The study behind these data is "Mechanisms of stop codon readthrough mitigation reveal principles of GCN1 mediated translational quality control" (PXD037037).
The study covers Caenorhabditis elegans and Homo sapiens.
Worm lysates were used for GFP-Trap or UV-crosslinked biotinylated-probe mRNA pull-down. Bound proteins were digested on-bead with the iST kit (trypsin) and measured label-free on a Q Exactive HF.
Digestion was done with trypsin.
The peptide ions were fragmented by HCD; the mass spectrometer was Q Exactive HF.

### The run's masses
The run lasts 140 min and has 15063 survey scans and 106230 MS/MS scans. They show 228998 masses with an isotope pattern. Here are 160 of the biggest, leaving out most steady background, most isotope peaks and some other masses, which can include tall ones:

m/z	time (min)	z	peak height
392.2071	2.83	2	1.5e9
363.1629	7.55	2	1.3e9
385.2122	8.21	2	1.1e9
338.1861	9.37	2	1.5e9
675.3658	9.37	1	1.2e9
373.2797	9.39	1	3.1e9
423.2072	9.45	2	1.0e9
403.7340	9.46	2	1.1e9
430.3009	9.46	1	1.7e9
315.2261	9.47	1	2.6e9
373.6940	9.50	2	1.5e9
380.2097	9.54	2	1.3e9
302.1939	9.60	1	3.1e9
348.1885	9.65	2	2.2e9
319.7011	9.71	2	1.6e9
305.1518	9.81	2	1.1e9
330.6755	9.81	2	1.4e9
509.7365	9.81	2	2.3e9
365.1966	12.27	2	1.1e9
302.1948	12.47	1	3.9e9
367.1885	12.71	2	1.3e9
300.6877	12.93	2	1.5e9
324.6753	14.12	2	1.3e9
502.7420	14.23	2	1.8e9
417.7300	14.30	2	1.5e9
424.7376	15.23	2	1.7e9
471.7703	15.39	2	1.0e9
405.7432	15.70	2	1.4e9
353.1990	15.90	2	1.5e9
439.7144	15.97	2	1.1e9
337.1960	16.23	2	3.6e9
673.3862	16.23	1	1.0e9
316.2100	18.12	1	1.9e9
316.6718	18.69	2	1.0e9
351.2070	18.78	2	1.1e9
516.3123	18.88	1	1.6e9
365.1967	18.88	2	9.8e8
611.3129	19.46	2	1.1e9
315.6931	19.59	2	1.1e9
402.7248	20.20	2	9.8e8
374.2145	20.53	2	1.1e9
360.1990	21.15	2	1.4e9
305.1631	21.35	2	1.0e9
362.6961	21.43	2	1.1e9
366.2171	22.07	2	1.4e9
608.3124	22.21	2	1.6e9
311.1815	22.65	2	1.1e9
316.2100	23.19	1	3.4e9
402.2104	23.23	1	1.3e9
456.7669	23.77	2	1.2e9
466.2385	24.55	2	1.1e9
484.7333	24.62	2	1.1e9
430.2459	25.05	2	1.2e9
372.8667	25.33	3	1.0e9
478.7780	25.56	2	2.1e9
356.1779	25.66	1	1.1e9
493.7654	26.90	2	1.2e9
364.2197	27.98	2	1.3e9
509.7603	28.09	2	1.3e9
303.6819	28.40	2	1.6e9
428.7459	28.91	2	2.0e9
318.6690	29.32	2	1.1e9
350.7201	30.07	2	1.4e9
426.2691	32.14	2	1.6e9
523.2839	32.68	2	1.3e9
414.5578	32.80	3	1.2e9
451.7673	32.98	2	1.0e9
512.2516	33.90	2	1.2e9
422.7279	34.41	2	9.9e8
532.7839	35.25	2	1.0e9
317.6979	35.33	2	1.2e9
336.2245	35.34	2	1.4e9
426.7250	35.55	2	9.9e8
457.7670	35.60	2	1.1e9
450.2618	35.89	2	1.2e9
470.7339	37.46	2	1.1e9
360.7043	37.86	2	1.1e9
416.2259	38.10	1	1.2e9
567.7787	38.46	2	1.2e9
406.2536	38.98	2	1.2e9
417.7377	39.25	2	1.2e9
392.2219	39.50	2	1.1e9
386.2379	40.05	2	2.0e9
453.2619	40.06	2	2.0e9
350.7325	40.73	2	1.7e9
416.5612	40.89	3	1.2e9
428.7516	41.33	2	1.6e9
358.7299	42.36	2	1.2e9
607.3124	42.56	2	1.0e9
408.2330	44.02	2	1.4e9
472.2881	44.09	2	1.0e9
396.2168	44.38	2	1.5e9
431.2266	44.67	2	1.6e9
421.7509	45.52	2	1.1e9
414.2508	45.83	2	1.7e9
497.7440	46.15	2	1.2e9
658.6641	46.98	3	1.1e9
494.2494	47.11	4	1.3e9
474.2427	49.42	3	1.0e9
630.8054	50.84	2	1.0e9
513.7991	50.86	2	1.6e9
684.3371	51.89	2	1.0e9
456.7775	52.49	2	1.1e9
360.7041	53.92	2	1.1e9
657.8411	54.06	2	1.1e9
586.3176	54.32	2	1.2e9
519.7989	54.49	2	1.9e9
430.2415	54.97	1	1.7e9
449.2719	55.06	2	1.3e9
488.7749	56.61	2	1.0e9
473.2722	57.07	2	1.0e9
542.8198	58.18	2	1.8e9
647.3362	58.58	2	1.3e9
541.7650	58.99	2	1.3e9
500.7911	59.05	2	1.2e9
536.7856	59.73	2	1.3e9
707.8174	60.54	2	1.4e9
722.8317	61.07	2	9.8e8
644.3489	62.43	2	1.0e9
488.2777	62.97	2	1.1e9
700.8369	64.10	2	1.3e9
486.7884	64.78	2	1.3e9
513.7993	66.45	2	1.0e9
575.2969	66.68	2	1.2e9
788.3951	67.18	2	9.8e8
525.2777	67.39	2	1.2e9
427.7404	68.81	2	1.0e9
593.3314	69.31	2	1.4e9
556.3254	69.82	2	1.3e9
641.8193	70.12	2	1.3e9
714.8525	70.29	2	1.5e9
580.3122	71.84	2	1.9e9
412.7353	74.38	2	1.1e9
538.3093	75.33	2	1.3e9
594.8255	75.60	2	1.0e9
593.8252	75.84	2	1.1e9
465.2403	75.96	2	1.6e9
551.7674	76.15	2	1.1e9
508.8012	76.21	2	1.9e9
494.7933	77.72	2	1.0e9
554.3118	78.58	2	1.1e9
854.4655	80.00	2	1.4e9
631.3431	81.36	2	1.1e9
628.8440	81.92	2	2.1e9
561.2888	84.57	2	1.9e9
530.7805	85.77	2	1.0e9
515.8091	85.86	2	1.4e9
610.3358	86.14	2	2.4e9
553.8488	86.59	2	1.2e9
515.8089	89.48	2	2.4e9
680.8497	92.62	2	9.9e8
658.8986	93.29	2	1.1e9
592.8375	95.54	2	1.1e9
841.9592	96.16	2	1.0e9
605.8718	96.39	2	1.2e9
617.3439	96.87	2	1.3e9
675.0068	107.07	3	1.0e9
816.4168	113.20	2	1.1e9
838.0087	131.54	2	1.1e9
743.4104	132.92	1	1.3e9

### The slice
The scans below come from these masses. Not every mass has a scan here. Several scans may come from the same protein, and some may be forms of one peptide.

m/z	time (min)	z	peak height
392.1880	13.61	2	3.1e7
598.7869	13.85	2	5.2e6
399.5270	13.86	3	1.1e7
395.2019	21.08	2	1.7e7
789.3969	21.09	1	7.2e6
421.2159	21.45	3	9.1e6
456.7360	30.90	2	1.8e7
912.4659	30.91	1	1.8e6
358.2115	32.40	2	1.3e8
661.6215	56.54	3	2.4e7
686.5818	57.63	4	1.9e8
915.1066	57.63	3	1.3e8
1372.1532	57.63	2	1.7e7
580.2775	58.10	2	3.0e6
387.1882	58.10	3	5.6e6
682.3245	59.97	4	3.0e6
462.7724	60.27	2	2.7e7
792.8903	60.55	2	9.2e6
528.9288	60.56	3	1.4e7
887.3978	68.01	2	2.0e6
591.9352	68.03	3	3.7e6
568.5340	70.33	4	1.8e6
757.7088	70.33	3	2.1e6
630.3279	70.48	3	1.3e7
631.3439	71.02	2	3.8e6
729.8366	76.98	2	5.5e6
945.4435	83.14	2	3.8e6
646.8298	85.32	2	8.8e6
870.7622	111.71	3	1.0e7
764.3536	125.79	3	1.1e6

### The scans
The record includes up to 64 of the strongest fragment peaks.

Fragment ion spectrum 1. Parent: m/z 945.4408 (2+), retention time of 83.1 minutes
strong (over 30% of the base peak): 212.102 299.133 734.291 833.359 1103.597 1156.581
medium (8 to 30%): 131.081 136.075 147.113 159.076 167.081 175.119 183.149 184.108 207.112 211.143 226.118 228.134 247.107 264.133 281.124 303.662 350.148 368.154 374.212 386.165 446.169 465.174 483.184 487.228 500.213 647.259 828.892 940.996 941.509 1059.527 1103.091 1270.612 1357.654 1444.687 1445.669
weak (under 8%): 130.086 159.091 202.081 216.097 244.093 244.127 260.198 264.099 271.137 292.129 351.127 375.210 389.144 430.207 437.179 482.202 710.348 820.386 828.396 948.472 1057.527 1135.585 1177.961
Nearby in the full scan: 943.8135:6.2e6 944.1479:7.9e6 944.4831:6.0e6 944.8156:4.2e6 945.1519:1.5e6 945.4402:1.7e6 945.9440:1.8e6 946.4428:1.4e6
Ion assignments: 147.11 y1 +K | 244.13 y2 +D(-18.01) | 430.21 y3 +W | 487.23 y4 +G | 647.26 y5 +C(+57.02) | 734.29 y6 +S | 833.36 y7 +V | 1059.53 y9 +II | 1270.61 y11 +NP | 1357.65 y12 +S | 1444.69 y13 +S | 828.40 y15++ +PN | 1057.53 b10 | 130.09 y1-NH3 | 226.12 y2-H2O | 207.11 a2 | 183.15 int PI-CO | 184.11 int PN-CO | 202.08 int NS | 211.14 int PI | 212.10 int PN | 281.12 int SPN-H2O | 299.13 int SPN | 386.17 int SPNS | 500.21 int PNSSN | 159.09 immonium W | 828.89 y15++ isotope
Putative peptide: FSPNSSNPIIVSC(+57.02)GWD(-18.01)K (0.90)
Protein: Small ribosomal subunit protein RACK1 (RACK1, P63244, Homo sapiens)

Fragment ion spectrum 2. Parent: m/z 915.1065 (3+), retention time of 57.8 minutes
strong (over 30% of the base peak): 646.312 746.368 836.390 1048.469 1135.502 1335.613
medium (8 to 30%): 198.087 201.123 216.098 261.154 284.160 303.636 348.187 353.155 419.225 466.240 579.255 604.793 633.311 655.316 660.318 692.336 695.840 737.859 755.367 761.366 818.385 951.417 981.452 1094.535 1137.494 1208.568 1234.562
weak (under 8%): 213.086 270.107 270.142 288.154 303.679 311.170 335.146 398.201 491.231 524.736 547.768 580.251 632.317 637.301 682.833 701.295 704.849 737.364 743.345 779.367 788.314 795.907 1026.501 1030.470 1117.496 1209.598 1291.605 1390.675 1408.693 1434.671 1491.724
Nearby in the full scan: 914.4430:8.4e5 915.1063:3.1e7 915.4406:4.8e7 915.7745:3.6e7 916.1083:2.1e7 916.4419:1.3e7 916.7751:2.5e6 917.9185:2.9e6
Ion assignments: 261.15 y3 +GGK | 348.19 y4 +S | 419.23 y5 +A | 579.26 y6 +C(+57.02) | 692.34 y7 +L | 779.37 y8 +S | 836.39 y9 +G | 951.42 y10 +D | 1048.47 y11 +P | 524.74 y11++ | 1135.50 y12 +S | 1234.56 y13 +V | 1335.61 y14 +T | 1434.67 y15 +V | 216.10 b2 +TN | 353.16 b3 +H | 466.24 b4 +I | 660.32 b6 +GH | 761.37 b7 +T | 818.39 b8 +G | 981.45 b9 +Y | 491.23 b9++ | 1094.54 b10 +L | 547.77 b10++ | 1208.57 b11 +N | 604.79 b11++ | 655.32 b12++ +T | 1408.69 b13 +V | 704.85 b13++ | 755.37 b14++ +T | 1026.50 b20++ | 1030.47 y11-H2O | 1117.50 y12-H2O | 198.09 b2-H2O | 335.15 b3-H2O | 743.35 b7-H2O | 1291.61 b12-H2O | 646.31 b12-H2O++ | 1390.68 b13-H2O | 695.84 b13-H2O++ | 1491.72 b14-H2O | 746.37 b14-H2O++ | 795.91 b15-H2O++ | 201.12 int TV | 213.09 int PD | 270.11 int PDG | 270.14 int TVS-H2O | 284.16 int VSP | 288.15 int TVS
Putative peptide: TNHIGHTGYLNTVTVSPDGSLC(+57.02)ASGGK (0.99)
Protein: Small ribosomal subunit protein RACK1 (RACK1, P63244, Homo sapiens)

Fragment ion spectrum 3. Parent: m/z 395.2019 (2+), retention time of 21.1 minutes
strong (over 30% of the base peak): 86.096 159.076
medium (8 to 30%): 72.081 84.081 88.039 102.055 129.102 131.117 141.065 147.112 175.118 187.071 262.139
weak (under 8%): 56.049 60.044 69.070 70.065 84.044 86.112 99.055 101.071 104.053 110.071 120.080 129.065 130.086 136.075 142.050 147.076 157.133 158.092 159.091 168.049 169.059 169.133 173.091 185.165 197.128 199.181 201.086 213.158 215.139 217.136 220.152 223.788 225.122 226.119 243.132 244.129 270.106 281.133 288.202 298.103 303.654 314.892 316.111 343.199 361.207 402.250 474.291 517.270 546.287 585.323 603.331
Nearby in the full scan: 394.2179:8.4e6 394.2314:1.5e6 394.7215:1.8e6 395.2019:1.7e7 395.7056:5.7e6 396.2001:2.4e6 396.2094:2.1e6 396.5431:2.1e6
Ion assignments: 147.11 y1 +K | 262.14 y2 +D | 361.21 y3 +V | 474.29 y4 +L | 603.33 y5 +E | 187.07 b2 +DA | 316.11 b3 +E | 129.10 y1-H2O | 130.09 y1-NH3 | 244.13 y2-H2O | 343.20 y3-H2O | 585.32 y5-H2O | 169.06 b2-H2O | 298.10 b3-H2O | 88.04 a1 | 159.08 a2 | 173.09 int AE-CO | 185.17 int LV-CO | 201.09 int AE | 213.16 int LV | 215.14 int EL-CO | 225.12 int EL-H2O | 243.13 int EL | 72.08 immonium V | 84.04 immonium E-H2O | 84.08 immonium K-NH3 | 86.10 immonium L/I | 102.06 immonium E
Putative peptide: DAELVDK (0.98)
Protein: Chromodomain-helicase-DNA-binding protein 1 (CHD1, O14646, Homo sapiens) (or a close relative)

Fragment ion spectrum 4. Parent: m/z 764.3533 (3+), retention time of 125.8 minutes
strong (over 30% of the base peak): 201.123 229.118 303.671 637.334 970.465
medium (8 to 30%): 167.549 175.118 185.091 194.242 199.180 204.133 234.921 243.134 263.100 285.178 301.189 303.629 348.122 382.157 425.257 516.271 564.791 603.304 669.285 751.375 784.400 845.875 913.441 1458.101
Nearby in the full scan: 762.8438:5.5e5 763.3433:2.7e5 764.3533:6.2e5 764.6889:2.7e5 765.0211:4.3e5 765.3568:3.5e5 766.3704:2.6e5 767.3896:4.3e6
Ion assignments: 175.12 y1 +R | 425.26 y3 +LH | 637.33 y5 +PD | 784.40 y6 +F | 913.44 y7 +E | 970.47 y8 +G | 229.12 b2 +DL | 201.12 a2
Putative peptide: DLLEQM(+15.99)MAEMIGEFPDLHR (0.30); else DLLEQMMAEM(+15.99)IGEFPDLHR (0.30); else DLLEQMM(+15.99)AEMIGEFPDLHR (0.30)
Protein: TraB domain-containing protein (TRABD, Q9H4I3, Homo sapiens)

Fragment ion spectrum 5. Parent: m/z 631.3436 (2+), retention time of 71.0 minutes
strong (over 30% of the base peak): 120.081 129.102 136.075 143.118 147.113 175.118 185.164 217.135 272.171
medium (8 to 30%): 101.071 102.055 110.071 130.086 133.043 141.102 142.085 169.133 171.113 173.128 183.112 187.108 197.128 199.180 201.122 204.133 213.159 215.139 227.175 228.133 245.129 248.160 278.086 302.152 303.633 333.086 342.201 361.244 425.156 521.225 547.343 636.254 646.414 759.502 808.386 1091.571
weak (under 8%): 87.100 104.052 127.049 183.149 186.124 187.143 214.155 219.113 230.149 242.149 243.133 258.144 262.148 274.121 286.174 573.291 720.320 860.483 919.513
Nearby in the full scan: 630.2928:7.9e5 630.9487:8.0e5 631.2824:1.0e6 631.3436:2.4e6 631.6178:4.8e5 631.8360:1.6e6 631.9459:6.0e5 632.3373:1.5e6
Ion assignments: 147.11 y1 +K | 248.16 y2 +T | 361.24 y3 +I | 547.34 y4 +K(+58.01) | 646.41 y5 +V | 759.50 y6 +L | 1091.57 y9 +GDC(+57.02) | 171.11 b2 +GL | 228.13 b3 +G | 129.10 y1-H2O | 130.09 y1-NH3 | 230.15 y2-H2O | 143.12 a2 | 333.09 int GDC(+57.02) | 133.04 immonium C(cam)
Putative peptide: GLGDC(+57.02)LVK(+58.01)ITK (0.75); else something unlisted (0.25)
Protein: ADP/ATP translocase 3 (SLC25A6, P12236, Homo sapiens), if the peptide is right

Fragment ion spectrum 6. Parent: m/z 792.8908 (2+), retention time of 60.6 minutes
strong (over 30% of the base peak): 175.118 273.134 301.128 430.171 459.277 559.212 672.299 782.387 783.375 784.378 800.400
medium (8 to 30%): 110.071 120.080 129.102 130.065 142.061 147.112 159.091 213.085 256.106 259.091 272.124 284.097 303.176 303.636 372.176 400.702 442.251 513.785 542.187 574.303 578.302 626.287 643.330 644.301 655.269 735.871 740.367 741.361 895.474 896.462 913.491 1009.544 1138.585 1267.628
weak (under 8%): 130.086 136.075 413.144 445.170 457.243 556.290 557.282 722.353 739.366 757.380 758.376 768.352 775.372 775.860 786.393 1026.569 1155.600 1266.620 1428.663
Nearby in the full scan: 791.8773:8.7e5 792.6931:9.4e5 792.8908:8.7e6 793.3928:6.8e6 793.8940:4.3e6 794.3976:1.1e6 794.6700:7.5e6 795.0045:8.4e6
Ion assignments: 175.12 y1 +R | 459.28 y3 +QR | 574.30 y4 +D | 800.40 y6 +PE | 400.70 y6++ | 913.49 y7 +I | 457.24 y7++ | 1026.57 y8 +I | 513.79 y8++ | 1155.60 y9 +E | 578.30 y9++ | 735.87 y11++ +WE | 301.13 b2 +NW | 430.17 b3 +E | 559.21 b4 +E | 672.30 b5 +I | 442.25 y3-NH3 | 556.29 y4-H2O | 557.28 y4-NH3 | 782.39 y6-H2O | 783.38 y6-NH3 | 895.47 y7-H2O | 896.46 y7-NH3 | 1009.54 y8-NH3 | 1138.59 y9-NH3 | 1266.62 y10-H2O | 1267.63 y10-NH3 | 413.14 b3-NH3 | 542.19 b4-NH3 | 655.27 b5-NH3 | 768.35 b6-NH3 | 273.13 a2 | 644.30 a5 | 784.38 precursor-NH3++ | 259.09 int EE | 372.18 int EEI | 445.17 int WEE | 626.29 int PEDQR | 159.09 immonium W
Putative peptide: NWEEIIPEDQRR (0.99)
Protein: Chromodomain-helicase-DNA-binding protein 1 (CHD1, O14646, Homo sapiens)

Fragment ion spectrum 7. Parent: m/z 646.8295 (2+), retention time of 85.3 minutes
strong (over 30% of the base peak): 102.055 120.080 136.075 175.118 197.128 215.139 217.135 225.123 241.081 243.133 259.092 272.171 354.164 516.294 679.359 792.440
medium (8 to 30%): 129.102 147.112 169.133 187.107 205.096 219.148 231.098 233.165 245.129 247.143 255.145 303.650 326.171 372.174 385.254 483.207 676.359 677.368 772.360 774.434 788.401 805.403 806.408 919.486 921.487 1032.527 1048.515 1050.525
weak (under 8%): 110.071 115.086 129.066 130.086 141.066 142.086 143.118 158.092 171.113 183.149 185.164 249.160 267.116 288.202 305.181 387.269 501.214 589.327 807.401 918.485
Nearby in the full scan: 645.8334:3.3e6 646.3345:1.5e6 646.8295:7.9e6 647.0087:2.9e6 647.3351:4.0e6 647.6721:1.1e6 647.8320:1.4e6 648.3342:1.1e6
Ion assignments: 175.12 y1 +R | 272.17 y2 +P | 385.25 y3 +L | 516.29 y4 +M | 679.36 y5 +Y | 792.44 y6 +I | 921.49 y7 +E | 1050.53 y8 +E | 243.13 b2 +EL | 372.17 b3 +E | 501.21 b4 +E | 158.09 y1-NH3 | 255.15 y2-NH3 | 225.12 b2-H2O | 354.16 b3-H2O | 483.21 b4-H2O | 102.06 a1 | 215.14 a2 | 217.14 int ML-CO | 231.10 int EE-CO | 241.08 int EE-H2O | 245.13 int ML | 259.09 int EE | 136.08 immonium Y
Putative peptide: ELEEIYMLPR (0.99)
Protein: Chromodomain-helicase-DNA-binding protein 1 (CHD1, O14646, Homo sapiens) (or a close relative)

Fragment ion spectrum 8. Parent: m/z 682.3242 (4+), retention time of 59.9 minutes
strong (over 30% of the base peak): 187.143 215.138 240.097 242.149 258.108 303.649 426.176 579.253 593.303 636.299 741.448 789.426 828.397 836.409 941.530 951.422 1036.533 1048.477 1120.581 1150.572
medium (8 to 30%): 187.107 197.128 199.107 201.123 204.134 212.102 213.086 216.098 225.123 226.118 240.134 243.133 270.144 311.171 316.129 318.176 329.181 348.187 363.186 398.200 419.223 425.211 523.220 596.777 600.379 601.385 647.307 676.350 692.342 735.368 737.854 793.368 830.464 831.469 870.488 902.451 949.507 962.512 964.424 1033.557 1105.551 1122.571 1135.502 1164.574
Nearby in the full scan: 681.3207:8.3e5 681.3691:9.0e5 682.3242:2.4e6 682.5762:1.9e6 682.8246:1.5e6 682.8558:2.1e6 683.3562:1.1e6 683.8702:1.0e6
Ion assignments: 204.13 y2 +GK | 348.19 y4 +SG | 419.22 y5 +A | 579.25 y6 +C(+57.02) | 692.34 y7 +L | 951.42 y10 +DGS | 1048.48 y11 +P | 1135.50 y12 +S | 964.42 b9 | 187.11 y2-NH3 | 737.85 b14-H2O++ | 216.10 int ASG | 311.17 int LNT-H2O | 329.18 int LNT
Putative peptide: TN(-17.03)HIGHTGYLNTVTVSPDGSLC(+57.02)ASGGK (0.25); else TNHIGHTGYLN(-17.03)TVTVSPDGSLC(+57.02)ASGGK (0.10); else something unlisted (0.65)
Protein: Small ribosomal subunit protein RACK1 (RACK1, P63244, Homo sapiens), if the peptide is right

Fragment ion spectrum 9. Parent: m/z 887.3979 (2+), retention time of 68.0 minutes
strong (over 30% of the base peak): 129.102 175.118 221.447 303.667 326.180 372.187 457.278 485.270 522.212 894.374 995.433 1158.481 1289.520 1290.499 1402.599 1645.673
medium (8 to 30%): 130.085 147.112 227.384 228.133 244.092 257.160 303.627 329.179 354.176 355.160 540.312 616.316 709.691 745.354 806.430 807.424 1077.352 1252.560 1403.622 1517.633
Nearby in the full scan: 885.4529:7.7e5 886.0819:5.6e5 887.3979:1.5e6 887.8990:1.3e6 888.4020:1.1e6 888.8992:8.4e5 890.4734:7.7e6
Ion assignments: none made
Putative peptide: unknown

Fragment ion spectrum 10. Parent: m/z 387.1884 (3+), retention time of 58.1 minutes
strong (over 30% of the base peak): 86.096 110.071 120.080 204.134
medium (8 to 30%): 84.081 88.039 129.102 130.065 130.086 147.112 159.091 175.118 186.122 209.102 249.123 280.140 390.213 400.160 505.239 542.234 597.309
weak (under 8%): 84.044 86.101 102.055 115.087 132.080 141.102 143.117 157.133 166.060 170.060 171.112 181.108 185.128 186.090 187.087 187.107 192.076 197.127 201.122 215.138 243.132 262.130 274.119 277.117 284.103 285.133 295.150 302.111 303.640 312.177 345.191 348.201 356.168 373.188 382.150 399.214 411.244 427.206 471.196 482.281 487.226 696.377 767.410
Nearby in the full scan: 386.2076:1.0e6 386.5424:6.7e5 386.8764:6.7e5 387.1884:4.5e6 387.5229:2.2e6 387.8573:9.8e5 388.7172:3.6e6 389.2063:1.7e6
Ion assignments: 147.11 y1 +K | 204.13 y2 +G | 390.21 y3 +W | 505.24 y4 +D | 280.14 b3 +AAH | 427.21 b4 +F | 542.23 b5 +D | 129.10 y1-H2O | 130.09 y1-NH3 | 186.12 y2-H2O | 187.11 y2-NH3 | 373.19 y3-NH3 | 487.23 y4-H2O | 262.13 b3-H2O | 115.09 a2 | 399.21 a4 | 181.11 int AH-CO | 209.10 int AH | 274.12 int DW-CO | 285.13 int HF | 302.11 int DW | 356.17 int AHF | 400.16 int HFD | 471.20 int AHFD | 84.08 immonium K-NH3 | 86.10 immonium L/I | 88.04 immonium D | 110.07 immonium H | 120.08 immonium F | 159.09 immonium W
Putative peptide: AAHFDIDWGK (0.98)
Protein: Chromodomain-helicase-DNA-binding protein 1 (CHD1, O14646, Homo sapiens)
Likely co-fragmented peptide: FELAVDAVHR/3 at m/z 386.21, with 175.12 y1 | 277.12 b2 | 312.18 y2 | 411.24 y3 | 482.28 y4 | 597.31 y5 | 696.38 y6 | 767.41 y7

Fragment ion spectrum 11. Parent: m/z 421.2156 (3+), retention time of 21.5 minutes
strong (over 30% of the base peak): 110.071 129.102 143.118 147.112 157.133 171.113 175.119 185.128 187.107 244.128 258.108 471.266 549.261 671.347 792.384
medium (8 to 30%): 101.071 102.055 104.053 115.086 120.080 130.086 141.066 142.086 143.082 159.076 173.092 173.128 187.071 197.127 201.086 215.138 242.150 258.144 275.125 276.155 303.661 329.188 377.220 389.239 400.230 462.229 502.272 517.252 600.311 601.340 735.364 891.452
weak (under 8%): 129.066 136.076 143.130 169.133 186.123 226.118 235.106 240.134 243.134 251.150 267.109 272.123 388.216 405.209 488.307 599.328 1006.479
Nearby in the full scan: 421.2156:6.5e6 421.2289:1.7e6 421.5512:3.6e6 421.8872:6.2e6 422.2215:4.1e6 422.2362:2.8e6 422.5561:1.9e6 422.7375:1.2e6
Ion assignments: 175.12 y1 +R | 405.21 y3 +TE | 462.23 y4 +G | 549.26 y5 +S | 735.36 y6 +K(+58.01) | 792.38 y7 +G | 891.45 y8 +V | 1006.48 y9 +D | 185.13 b2 +LA | 157.13 a2 | 258.11 int AAD | 272.12 int DVG | 102.06 immonium E
Putative peptide: LAADVGK(+58.01)SGTER (0.75); else something unlisted (0.25)
Protein: ADP/ATP translocase 3 (SLC25A6, P12236, Homo sapiens), if the peptide is right

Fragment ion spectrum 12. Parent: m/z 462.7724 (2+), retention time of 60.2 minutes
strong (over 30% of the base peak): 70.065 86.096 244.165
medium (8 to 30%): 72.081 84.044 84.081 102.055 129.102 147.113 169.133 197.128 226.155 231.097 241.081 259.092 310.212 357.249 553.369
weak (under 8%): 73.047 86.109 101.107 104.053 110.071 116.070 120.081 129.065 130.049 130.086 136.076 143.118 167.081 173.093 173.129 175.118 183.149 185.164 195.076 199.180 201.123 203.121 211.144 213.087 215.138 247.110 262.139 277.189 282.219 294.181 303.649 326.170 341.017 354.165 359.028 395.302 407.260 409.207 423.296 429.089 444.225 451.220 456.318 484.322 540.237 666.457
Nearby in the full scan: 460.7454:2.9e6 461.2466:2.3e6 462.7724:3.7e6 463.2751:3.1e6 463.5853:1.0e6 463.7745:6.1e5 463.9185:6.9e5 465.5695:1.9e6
Ion assignments: 147.11 y1 +K | 244.17 y2 +P | 357.25 y3 +I | 456.32 y4 +V | 553.37 y5 +P | 277.19 y5++ | 666.46 y6 +L | 259.09 b2 +EE | 129.10 y1-H2O | 130.09 y1-NH3 | 226.16 y2-H2O | 241.08 b2-H2O | 354.17 b3-H2O | 451.22 b4-H2O | 102.06 a1 | 231.10 a2 | 169.13 int PV-CO | 183.15 int LP-CO | 197.13 int PV | 211.14 int LP | 310.21 int LPV | 423.30 int LPVI | 70.07 immonium P | 72.08 immonium V | 84.04 immonium E-H2O | 84.08 immonium K-NH3 | 86.10 immonium L/I | 101.11 immonium K
Putative peptide: EELPVIPK (0.99)
Protein: Coiled-coil domain-containing protein 86 (CCDC86, Q9H6F5, Homo sapiens)

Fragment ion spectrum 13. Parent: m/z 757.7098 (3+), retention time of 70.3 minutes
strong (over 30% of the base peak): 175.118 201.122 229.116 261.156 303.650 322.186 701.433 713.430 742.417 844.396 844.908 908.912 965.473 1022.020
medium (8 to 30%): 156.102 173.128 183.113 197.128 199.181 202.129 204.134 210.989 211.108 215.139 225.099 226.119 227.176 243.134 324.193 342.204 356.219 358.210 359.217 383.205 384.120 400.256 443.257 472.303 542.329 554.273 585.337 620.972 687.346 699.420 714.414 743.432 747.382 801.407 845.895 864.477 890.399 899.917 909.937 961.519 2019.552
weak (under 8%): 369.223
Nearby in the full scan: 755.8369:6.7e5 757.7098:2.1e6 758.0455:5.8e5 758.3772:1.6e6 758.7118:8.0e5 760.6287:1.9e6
Ion assignments: 175.12 y1 +R | 322.19 y2 +F | 226.12 y3++ +E | 801.41 y6 +HNV | 687.35 y11++ | 844.40 y14++ +AQD | 908.91 y15++ +E | 965.47 y16++ +L | 1022.02 y17++ +L | 229.12 b2 +EV | 342.20 b3 +L | 899.92 y15-H2O++ | 211.11 b2-H2O | 324.19 b3-H2O | 201.12 a2 | 356.22 int LLE
Putative peptide: EVLLEAQDMAVRDHNVEFR (0.99)
Protein: Large ribosomal subunit protein uL22m (MRPL22, Q9NWU5, Homo sapiens)

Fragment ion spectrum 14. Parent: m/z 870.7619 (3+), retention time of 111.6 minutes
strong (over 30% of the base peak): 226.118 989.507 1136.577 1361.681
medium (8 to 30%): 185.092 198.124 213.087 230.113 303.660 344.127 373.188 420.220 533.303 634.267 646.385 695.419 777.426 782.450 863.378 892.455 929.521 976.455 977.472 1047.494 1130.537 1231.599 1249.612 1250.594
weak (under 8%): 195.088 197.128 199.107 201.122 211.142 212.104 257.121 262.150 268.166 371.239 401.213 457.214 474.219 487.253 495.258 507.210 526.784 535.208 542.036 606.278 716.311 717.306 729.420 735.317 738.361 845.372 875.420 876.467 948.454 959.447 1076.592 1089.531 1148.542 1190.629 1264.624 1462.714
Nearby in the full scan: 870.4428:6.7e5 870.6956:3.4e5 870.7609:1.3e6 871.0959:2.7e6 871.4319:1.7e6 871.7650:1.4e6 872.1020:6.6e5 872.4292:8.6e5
Ion assignments: 262.15 y2 +SR | 420.22 y4 +SA | 533.30 y5 +L | 646.39 y6 +I | 777.43 y7 +M | 892.46 y8 +D | 989.51 y9 +P | 495.26 y9++ | 1136.58 y10 +F | 1264.62 y11 +Q | 1361.68 y12 +P | 1462.71 y13 +T | 195.09 b2 +GH | 535.21 b5 +N(-17.03)GW | 634.27 b6 +V | 735.32 b7 +T | 863.38 b8 +Q | 976.46 b9 +I | 1047.49 b10 +A | 1148.54 b11 +T | 875.42 y8-NH3 | 717.31 b7-H2O | 845.37 b8-H2O | 959.45 b9-NH3 | 1130.54 b11-H2O | 1231.60 b12-H2O | 507.21 a5 | 606.28 a6 | 185.09 int PD-CO | 198.12 int PQ-CO | 199.11 int TP | 201.12 int VT | 212.10 int TQ-H2O | 213.09 int PD | 226.12 int PQ | 230.11 int TQ | 344.13 int PDM | 373.19 int PQF | 457.21 int PDMI
Putative peptide: GHN(-17.03)GWVTQIATTPQFPDMILSASR (0.70); else something unlisted (0.30)
Protein: Small ribosomal subunit protein RACK1 (RACK1, P63244, Homo sapiens), if the peptide is right

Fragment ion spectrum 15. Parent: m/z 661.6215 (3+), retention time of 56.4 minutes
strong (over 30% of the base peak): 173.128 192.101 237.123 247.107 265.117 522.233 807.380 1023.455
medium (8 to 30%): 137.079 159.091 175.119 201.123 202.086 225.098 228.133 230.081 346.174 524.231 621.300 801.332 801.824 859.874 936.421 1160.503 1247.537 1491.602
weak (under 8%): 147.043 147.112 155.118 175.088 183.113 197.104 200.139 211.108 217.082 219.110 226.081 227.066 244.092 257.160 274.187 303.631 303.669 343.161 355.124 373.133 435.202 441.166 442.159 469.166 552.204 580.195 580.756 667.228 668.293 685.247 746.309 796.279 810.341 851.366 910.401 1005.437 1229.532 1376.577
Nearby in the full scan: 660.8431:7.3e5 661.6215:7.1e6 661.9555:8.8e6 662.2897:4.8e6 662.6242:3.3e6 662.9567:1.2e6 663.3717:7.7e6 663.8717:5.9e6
Ion assignments: none made
Putative peptide: not identified

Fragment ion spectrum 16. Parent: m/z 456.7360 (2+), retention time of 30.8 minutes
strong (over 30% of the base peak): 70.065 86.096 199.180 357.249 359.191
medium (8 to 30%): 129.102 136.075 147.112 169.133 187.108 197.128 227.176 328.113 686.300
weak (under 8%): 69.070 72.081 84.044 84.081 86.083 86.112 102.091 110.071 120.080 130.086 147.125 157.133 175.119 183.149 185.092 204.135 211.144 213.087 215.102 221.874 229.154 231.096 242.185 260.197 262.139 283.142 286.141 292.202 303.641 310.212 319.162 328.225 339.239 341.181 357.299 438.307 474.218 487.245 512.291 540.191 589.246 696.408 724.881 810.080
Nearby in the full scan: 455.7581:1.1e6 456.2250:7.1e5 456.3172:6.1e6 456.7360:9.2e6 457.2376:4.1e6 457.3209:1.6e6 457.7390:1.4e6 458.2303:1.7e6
Ion assignments: 147.11 y1 +K | 262.14 y2 +D | 359.19 y3 +P | 474.22 y4 +D | 589.25 y5 +D | 686.30 y6 +P | 227.18 b2 +IL | 129.10 y1-H2O | 130.09 y1-NH3 | 341.18 y3-H2O | 199.18 a2 | 183.15 int LP-CO | 185.09 int PD-CO | 211.14 int LP | 213.09 int PD | 328.11 int PDD | 540.19 int PDDPD | 70.07 immonium P | 84.08 immonium K-NH3 | 86.10 immonium L/I
Putative peptide: ILPDDPDK (0.99)
Protein: Chromodomain-helicase-DNA-binding protein 1 (CHD1, O14646, Homo sapiens)

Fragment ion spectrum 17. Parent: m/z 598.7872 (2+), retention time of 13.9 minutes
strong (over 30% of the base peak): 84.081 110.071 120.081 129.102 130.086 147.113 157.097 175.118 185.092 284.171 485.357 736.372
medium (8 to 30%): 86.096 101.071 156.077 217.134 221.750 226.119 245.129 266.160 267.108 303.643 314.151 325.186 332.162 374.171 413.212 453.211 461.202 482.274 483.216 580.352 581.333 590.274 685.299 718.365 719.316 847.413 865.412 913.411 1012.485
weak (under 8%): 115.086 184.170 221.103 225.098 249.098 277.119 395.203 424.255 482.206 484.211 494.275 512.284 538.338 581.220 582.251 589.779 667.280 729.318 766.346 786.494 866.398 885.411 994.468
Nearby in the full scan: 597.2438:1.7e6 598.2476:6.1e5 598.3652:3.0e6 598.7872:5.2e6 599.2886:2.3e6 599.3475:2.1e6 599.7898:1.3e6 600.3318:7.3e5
Ion assignments: 147.11 y1 +K | 284.17 y2 +H | 413.21 y3 +E | 512.28 y4 +V | 736.37 y6 +HS | 865.41 y7 +E | 1012.49 y8 +F | 185.09 b2 +SP | 332.16 b3 +F | 461.20 b4 +E | 685.30 b6 +HS | 913.41 b8 +VE | 129.10 y1-H2O | 130.09 y1-NH3 | 266.16 y2-H2O | 395.20 y3-H2O | 494.28 y4-H2O | 718.37 y6-H2O | 847.41 y7-H2O | 994.47 y8-H2O | 314.15 b3-H2O | 667.28 b6-H2O | 766.35 b7-H2O | 157.10 a2 | 885.41 a8 | 589.78 precursor-H2O++ | 590.27 precursor-NH3++ | 217.13 int PF-CO | 225.10 int HS | 245.13 int PF | 249.10 int EH-H2O | 267.11 int EH | 277.12 int FE | 374.17 int PFE | 453.21 int EHSV | 84.08 immonium K-NH3 | 110.07 immonium H | 120.08 immonium F
Putative peptide: SPFEHSVEHK (0.99)
Protein: Chromodomain-helicase-DNA-binding protein 1 (CHD1, O14646, Homo sapiens)

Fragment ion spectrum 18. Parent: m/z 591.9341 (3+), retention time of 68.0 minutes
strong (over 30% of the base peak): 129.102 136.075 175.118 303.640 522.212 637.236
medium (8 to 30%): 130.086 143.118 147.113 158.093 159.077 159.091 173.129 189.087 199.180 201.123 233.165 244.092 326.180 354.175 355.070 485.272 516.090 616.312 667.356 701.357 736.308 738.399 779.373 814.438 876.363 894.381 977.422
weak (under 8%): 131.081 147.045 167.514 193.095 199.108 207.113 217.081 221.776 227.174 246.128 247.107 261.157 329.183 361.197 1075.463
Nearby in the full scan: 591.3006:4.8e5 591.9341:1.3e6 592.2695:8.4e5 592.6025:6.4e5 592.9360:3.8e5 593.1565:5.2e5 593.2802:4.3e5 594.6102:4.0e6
Ion assignments: none made
Putative peptide: not identified

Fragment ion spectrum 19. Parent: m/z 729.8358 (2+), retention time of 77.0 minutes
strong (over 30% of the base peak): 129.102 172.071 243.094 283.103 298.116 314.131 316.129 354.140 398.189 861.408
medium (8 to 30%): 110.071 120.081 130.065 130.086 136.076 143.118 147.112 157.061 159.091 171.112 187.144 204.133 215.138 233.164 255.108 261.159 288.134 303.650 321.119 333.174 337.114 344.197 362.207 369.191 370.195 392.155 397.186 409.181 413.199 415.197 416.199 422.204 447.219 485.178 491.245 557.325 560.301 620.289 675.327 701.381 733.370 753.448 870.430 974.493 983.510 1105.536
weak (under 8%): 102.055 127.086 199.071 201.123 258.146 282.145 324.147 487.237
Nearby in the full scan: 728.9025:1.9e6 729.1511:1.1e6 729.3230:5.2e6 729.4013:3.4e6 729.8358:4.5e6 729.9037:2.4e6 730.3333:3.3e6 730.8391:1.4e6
Ion assignments: 147.11 y1 +K | 204.13 y2 +G | 333.17 y3 +E | 447.22 y4 +N | 560.30 y5 +L | 675.33 y6 +D | 861.41 y7 +W | 974.49 y8 +L | 1105.54 y9 +M | 283.10 b3 +D(-18.01)GQ | 354.14 b4 +A | 485.18 b5 +M | 129.10 y1-H2O | 130.09 y1-NH3 | 422.20 y7-H2O++ | 337.11 b4-NH3 | 255.11 a3 | 415.20 int LWD | 102.06 immonium E | 159.09 immonium W
Putative peptide: D(-18.01)GQAMLWDLNEGK (0.85); else something unlisted (0.15)
Protein: Small ribosomal subunit protein RACK1 (RACK1, P63244, Homo sapiens) (or a close relative)

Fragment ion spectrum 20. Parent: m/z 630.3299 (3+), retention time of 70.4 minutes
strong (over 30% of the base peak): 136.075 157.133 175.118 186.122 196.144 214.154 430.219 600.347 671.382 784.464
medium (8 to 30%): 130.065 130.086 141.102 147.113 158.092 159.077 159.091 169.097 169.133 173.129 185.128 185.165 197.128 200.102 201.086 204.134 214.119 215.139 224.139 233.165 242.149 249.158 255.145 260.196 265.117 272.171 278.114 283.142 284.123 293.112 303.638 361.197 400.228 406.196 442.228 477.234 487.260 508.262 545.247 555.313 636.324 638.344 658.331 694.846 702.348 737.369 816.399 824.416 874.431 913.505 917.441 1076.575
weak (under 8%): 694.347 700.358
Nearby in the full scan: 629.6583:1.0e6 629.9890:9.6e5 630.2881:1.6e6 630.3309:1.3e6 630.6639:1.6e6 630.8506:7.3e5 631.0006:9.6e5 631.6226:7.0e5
Ion assignments: 175.12 y1 +R | 361.20 y2 +W | 508.26 y3 +F | 636.32 y4 +Q | 737.37 y5 +T | 874.43 y6 +H | 694.35 y11++ | 824.42 y13++ +FL | 242.15 b2 +QI | 158.09 y1-NH3 | 224.14 b2-H2O | 214.15 a2 | 159.09 immonium W | 694.85 y11++ isotope
Putative peptide: QIFLGGVDK(+57.02)HTQFWR (0.70); else something unlisted (0.30)
Protein: ADP/ATP translocase 3 (SLC25A6, P12236, Homo sapiens), if the peptide is right

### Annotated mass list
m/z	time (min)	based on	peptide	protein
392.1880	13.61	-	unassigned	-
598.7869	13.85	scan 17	SPFEHSVEHK	CHD1
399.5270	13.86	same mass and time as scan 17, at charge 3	SPFEHSVEHK	CHD1
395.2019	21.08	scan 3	DAELVDK	CHD1 (or a close relative)
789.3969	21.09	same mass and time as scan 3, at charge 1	DAELVDK	CHD1 (or a close relative)
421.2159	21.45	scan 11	LAADVGK(+58.01)SGTER (uncertain)	SLC25A6, if the peptide is right
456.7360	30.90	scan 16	ILPDDPDK	CHD1
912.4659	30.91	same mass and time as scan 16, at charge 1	ILPDDPDK	CHD1
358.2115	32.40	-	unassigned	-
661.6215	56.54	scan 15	unassigned	-
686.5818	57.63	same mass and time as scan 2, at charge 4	TNHIGHTGYLNTVTVSPDGSLC(+57.02)ASGGK	RACK1
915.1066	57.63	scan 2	TNHIGHTGYLNTVTVSPDGSLC(+57.02)ASGGK	RACK1
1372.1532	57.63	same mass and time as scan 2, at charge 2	TNHIGHTGYLNTVTVSPDGSLC(+57.02)ASGGK	RACK1
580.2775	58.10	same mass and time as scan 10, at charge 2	AAHFDIDWGK	CHD1
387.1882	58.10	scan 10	AAHFDIDWGK	CHD1
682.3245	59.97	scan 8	TN(-17.03)HIGHTGYLNTVTVSPDGSLC(+57.02)ASGGK (only a guess)	RACK1, if the peptide is right
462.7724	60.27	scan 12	EELPVIPK	CCDC86
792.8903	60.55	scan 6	NWEEIIPEDQRR	CHD1
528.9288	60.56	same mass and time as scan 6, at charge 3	NWEEIIPEDQRR	CHD1
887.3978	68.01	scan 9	unassigned	-
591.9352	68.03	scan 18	unassigned	-
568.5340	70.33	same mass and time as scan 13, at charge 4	EVLLEAQDMAVRDHNVEFR	MRPL22
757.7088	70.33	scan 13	EVLLEAQDMAVRDHNVEFR	MRPL22
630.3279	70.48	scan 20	QIFLGGVDK(+57.02)HTQFWR (uncertain)	SLC25A6, if the peptide is right
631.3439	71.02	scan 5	GLGDC(+57.02)LVK(+58.01)ITK (uncertain)	SLC25A6, if the peptide is right
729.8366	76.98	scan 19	D(-18.01)GQAMLWDLNEGK	RACK1 (or a close relative)
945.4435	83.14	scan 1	FSPNSSNPIIVSC(+57.02)GWD(-18.01)K	RACK1
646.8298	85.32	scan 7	ELEEIYMLPR	CHD1 (or a close relative)
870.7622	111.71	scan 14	GHN(-17.03)GWVTQIATTPQFPDMILSASR (uncertain)	RACK1, if the peptide is right
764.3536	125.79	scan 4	DLLEQM(+15.99)MAEMIGEFPDLHR (site uncertain)	TRABD

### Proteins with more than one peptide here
- Scans 1, 2 and 19: 3 peptides of Small ribosomal subunit protein RACK1 (RACK1, P63244, Homo sapiens). These scans cover residues 156-172 and 186-225 of its 317 residues. 1 of the peptides could also come from a close relative. Scans 8 and 14 may belong here too.
- Scans 3, 6, 7, 10, 16 and 17: 6 peptides of Chromodomain-helicase-DNA-binding protein 1 (CHD1, O14646, Homo sapiens). These scans cover residues 1042-1053, 1063-1072, 1154-1160, 1246-1255, 1288-1295 and 1689-1698 of its 1710 residues. 2 of the peptides could also come from a close relative.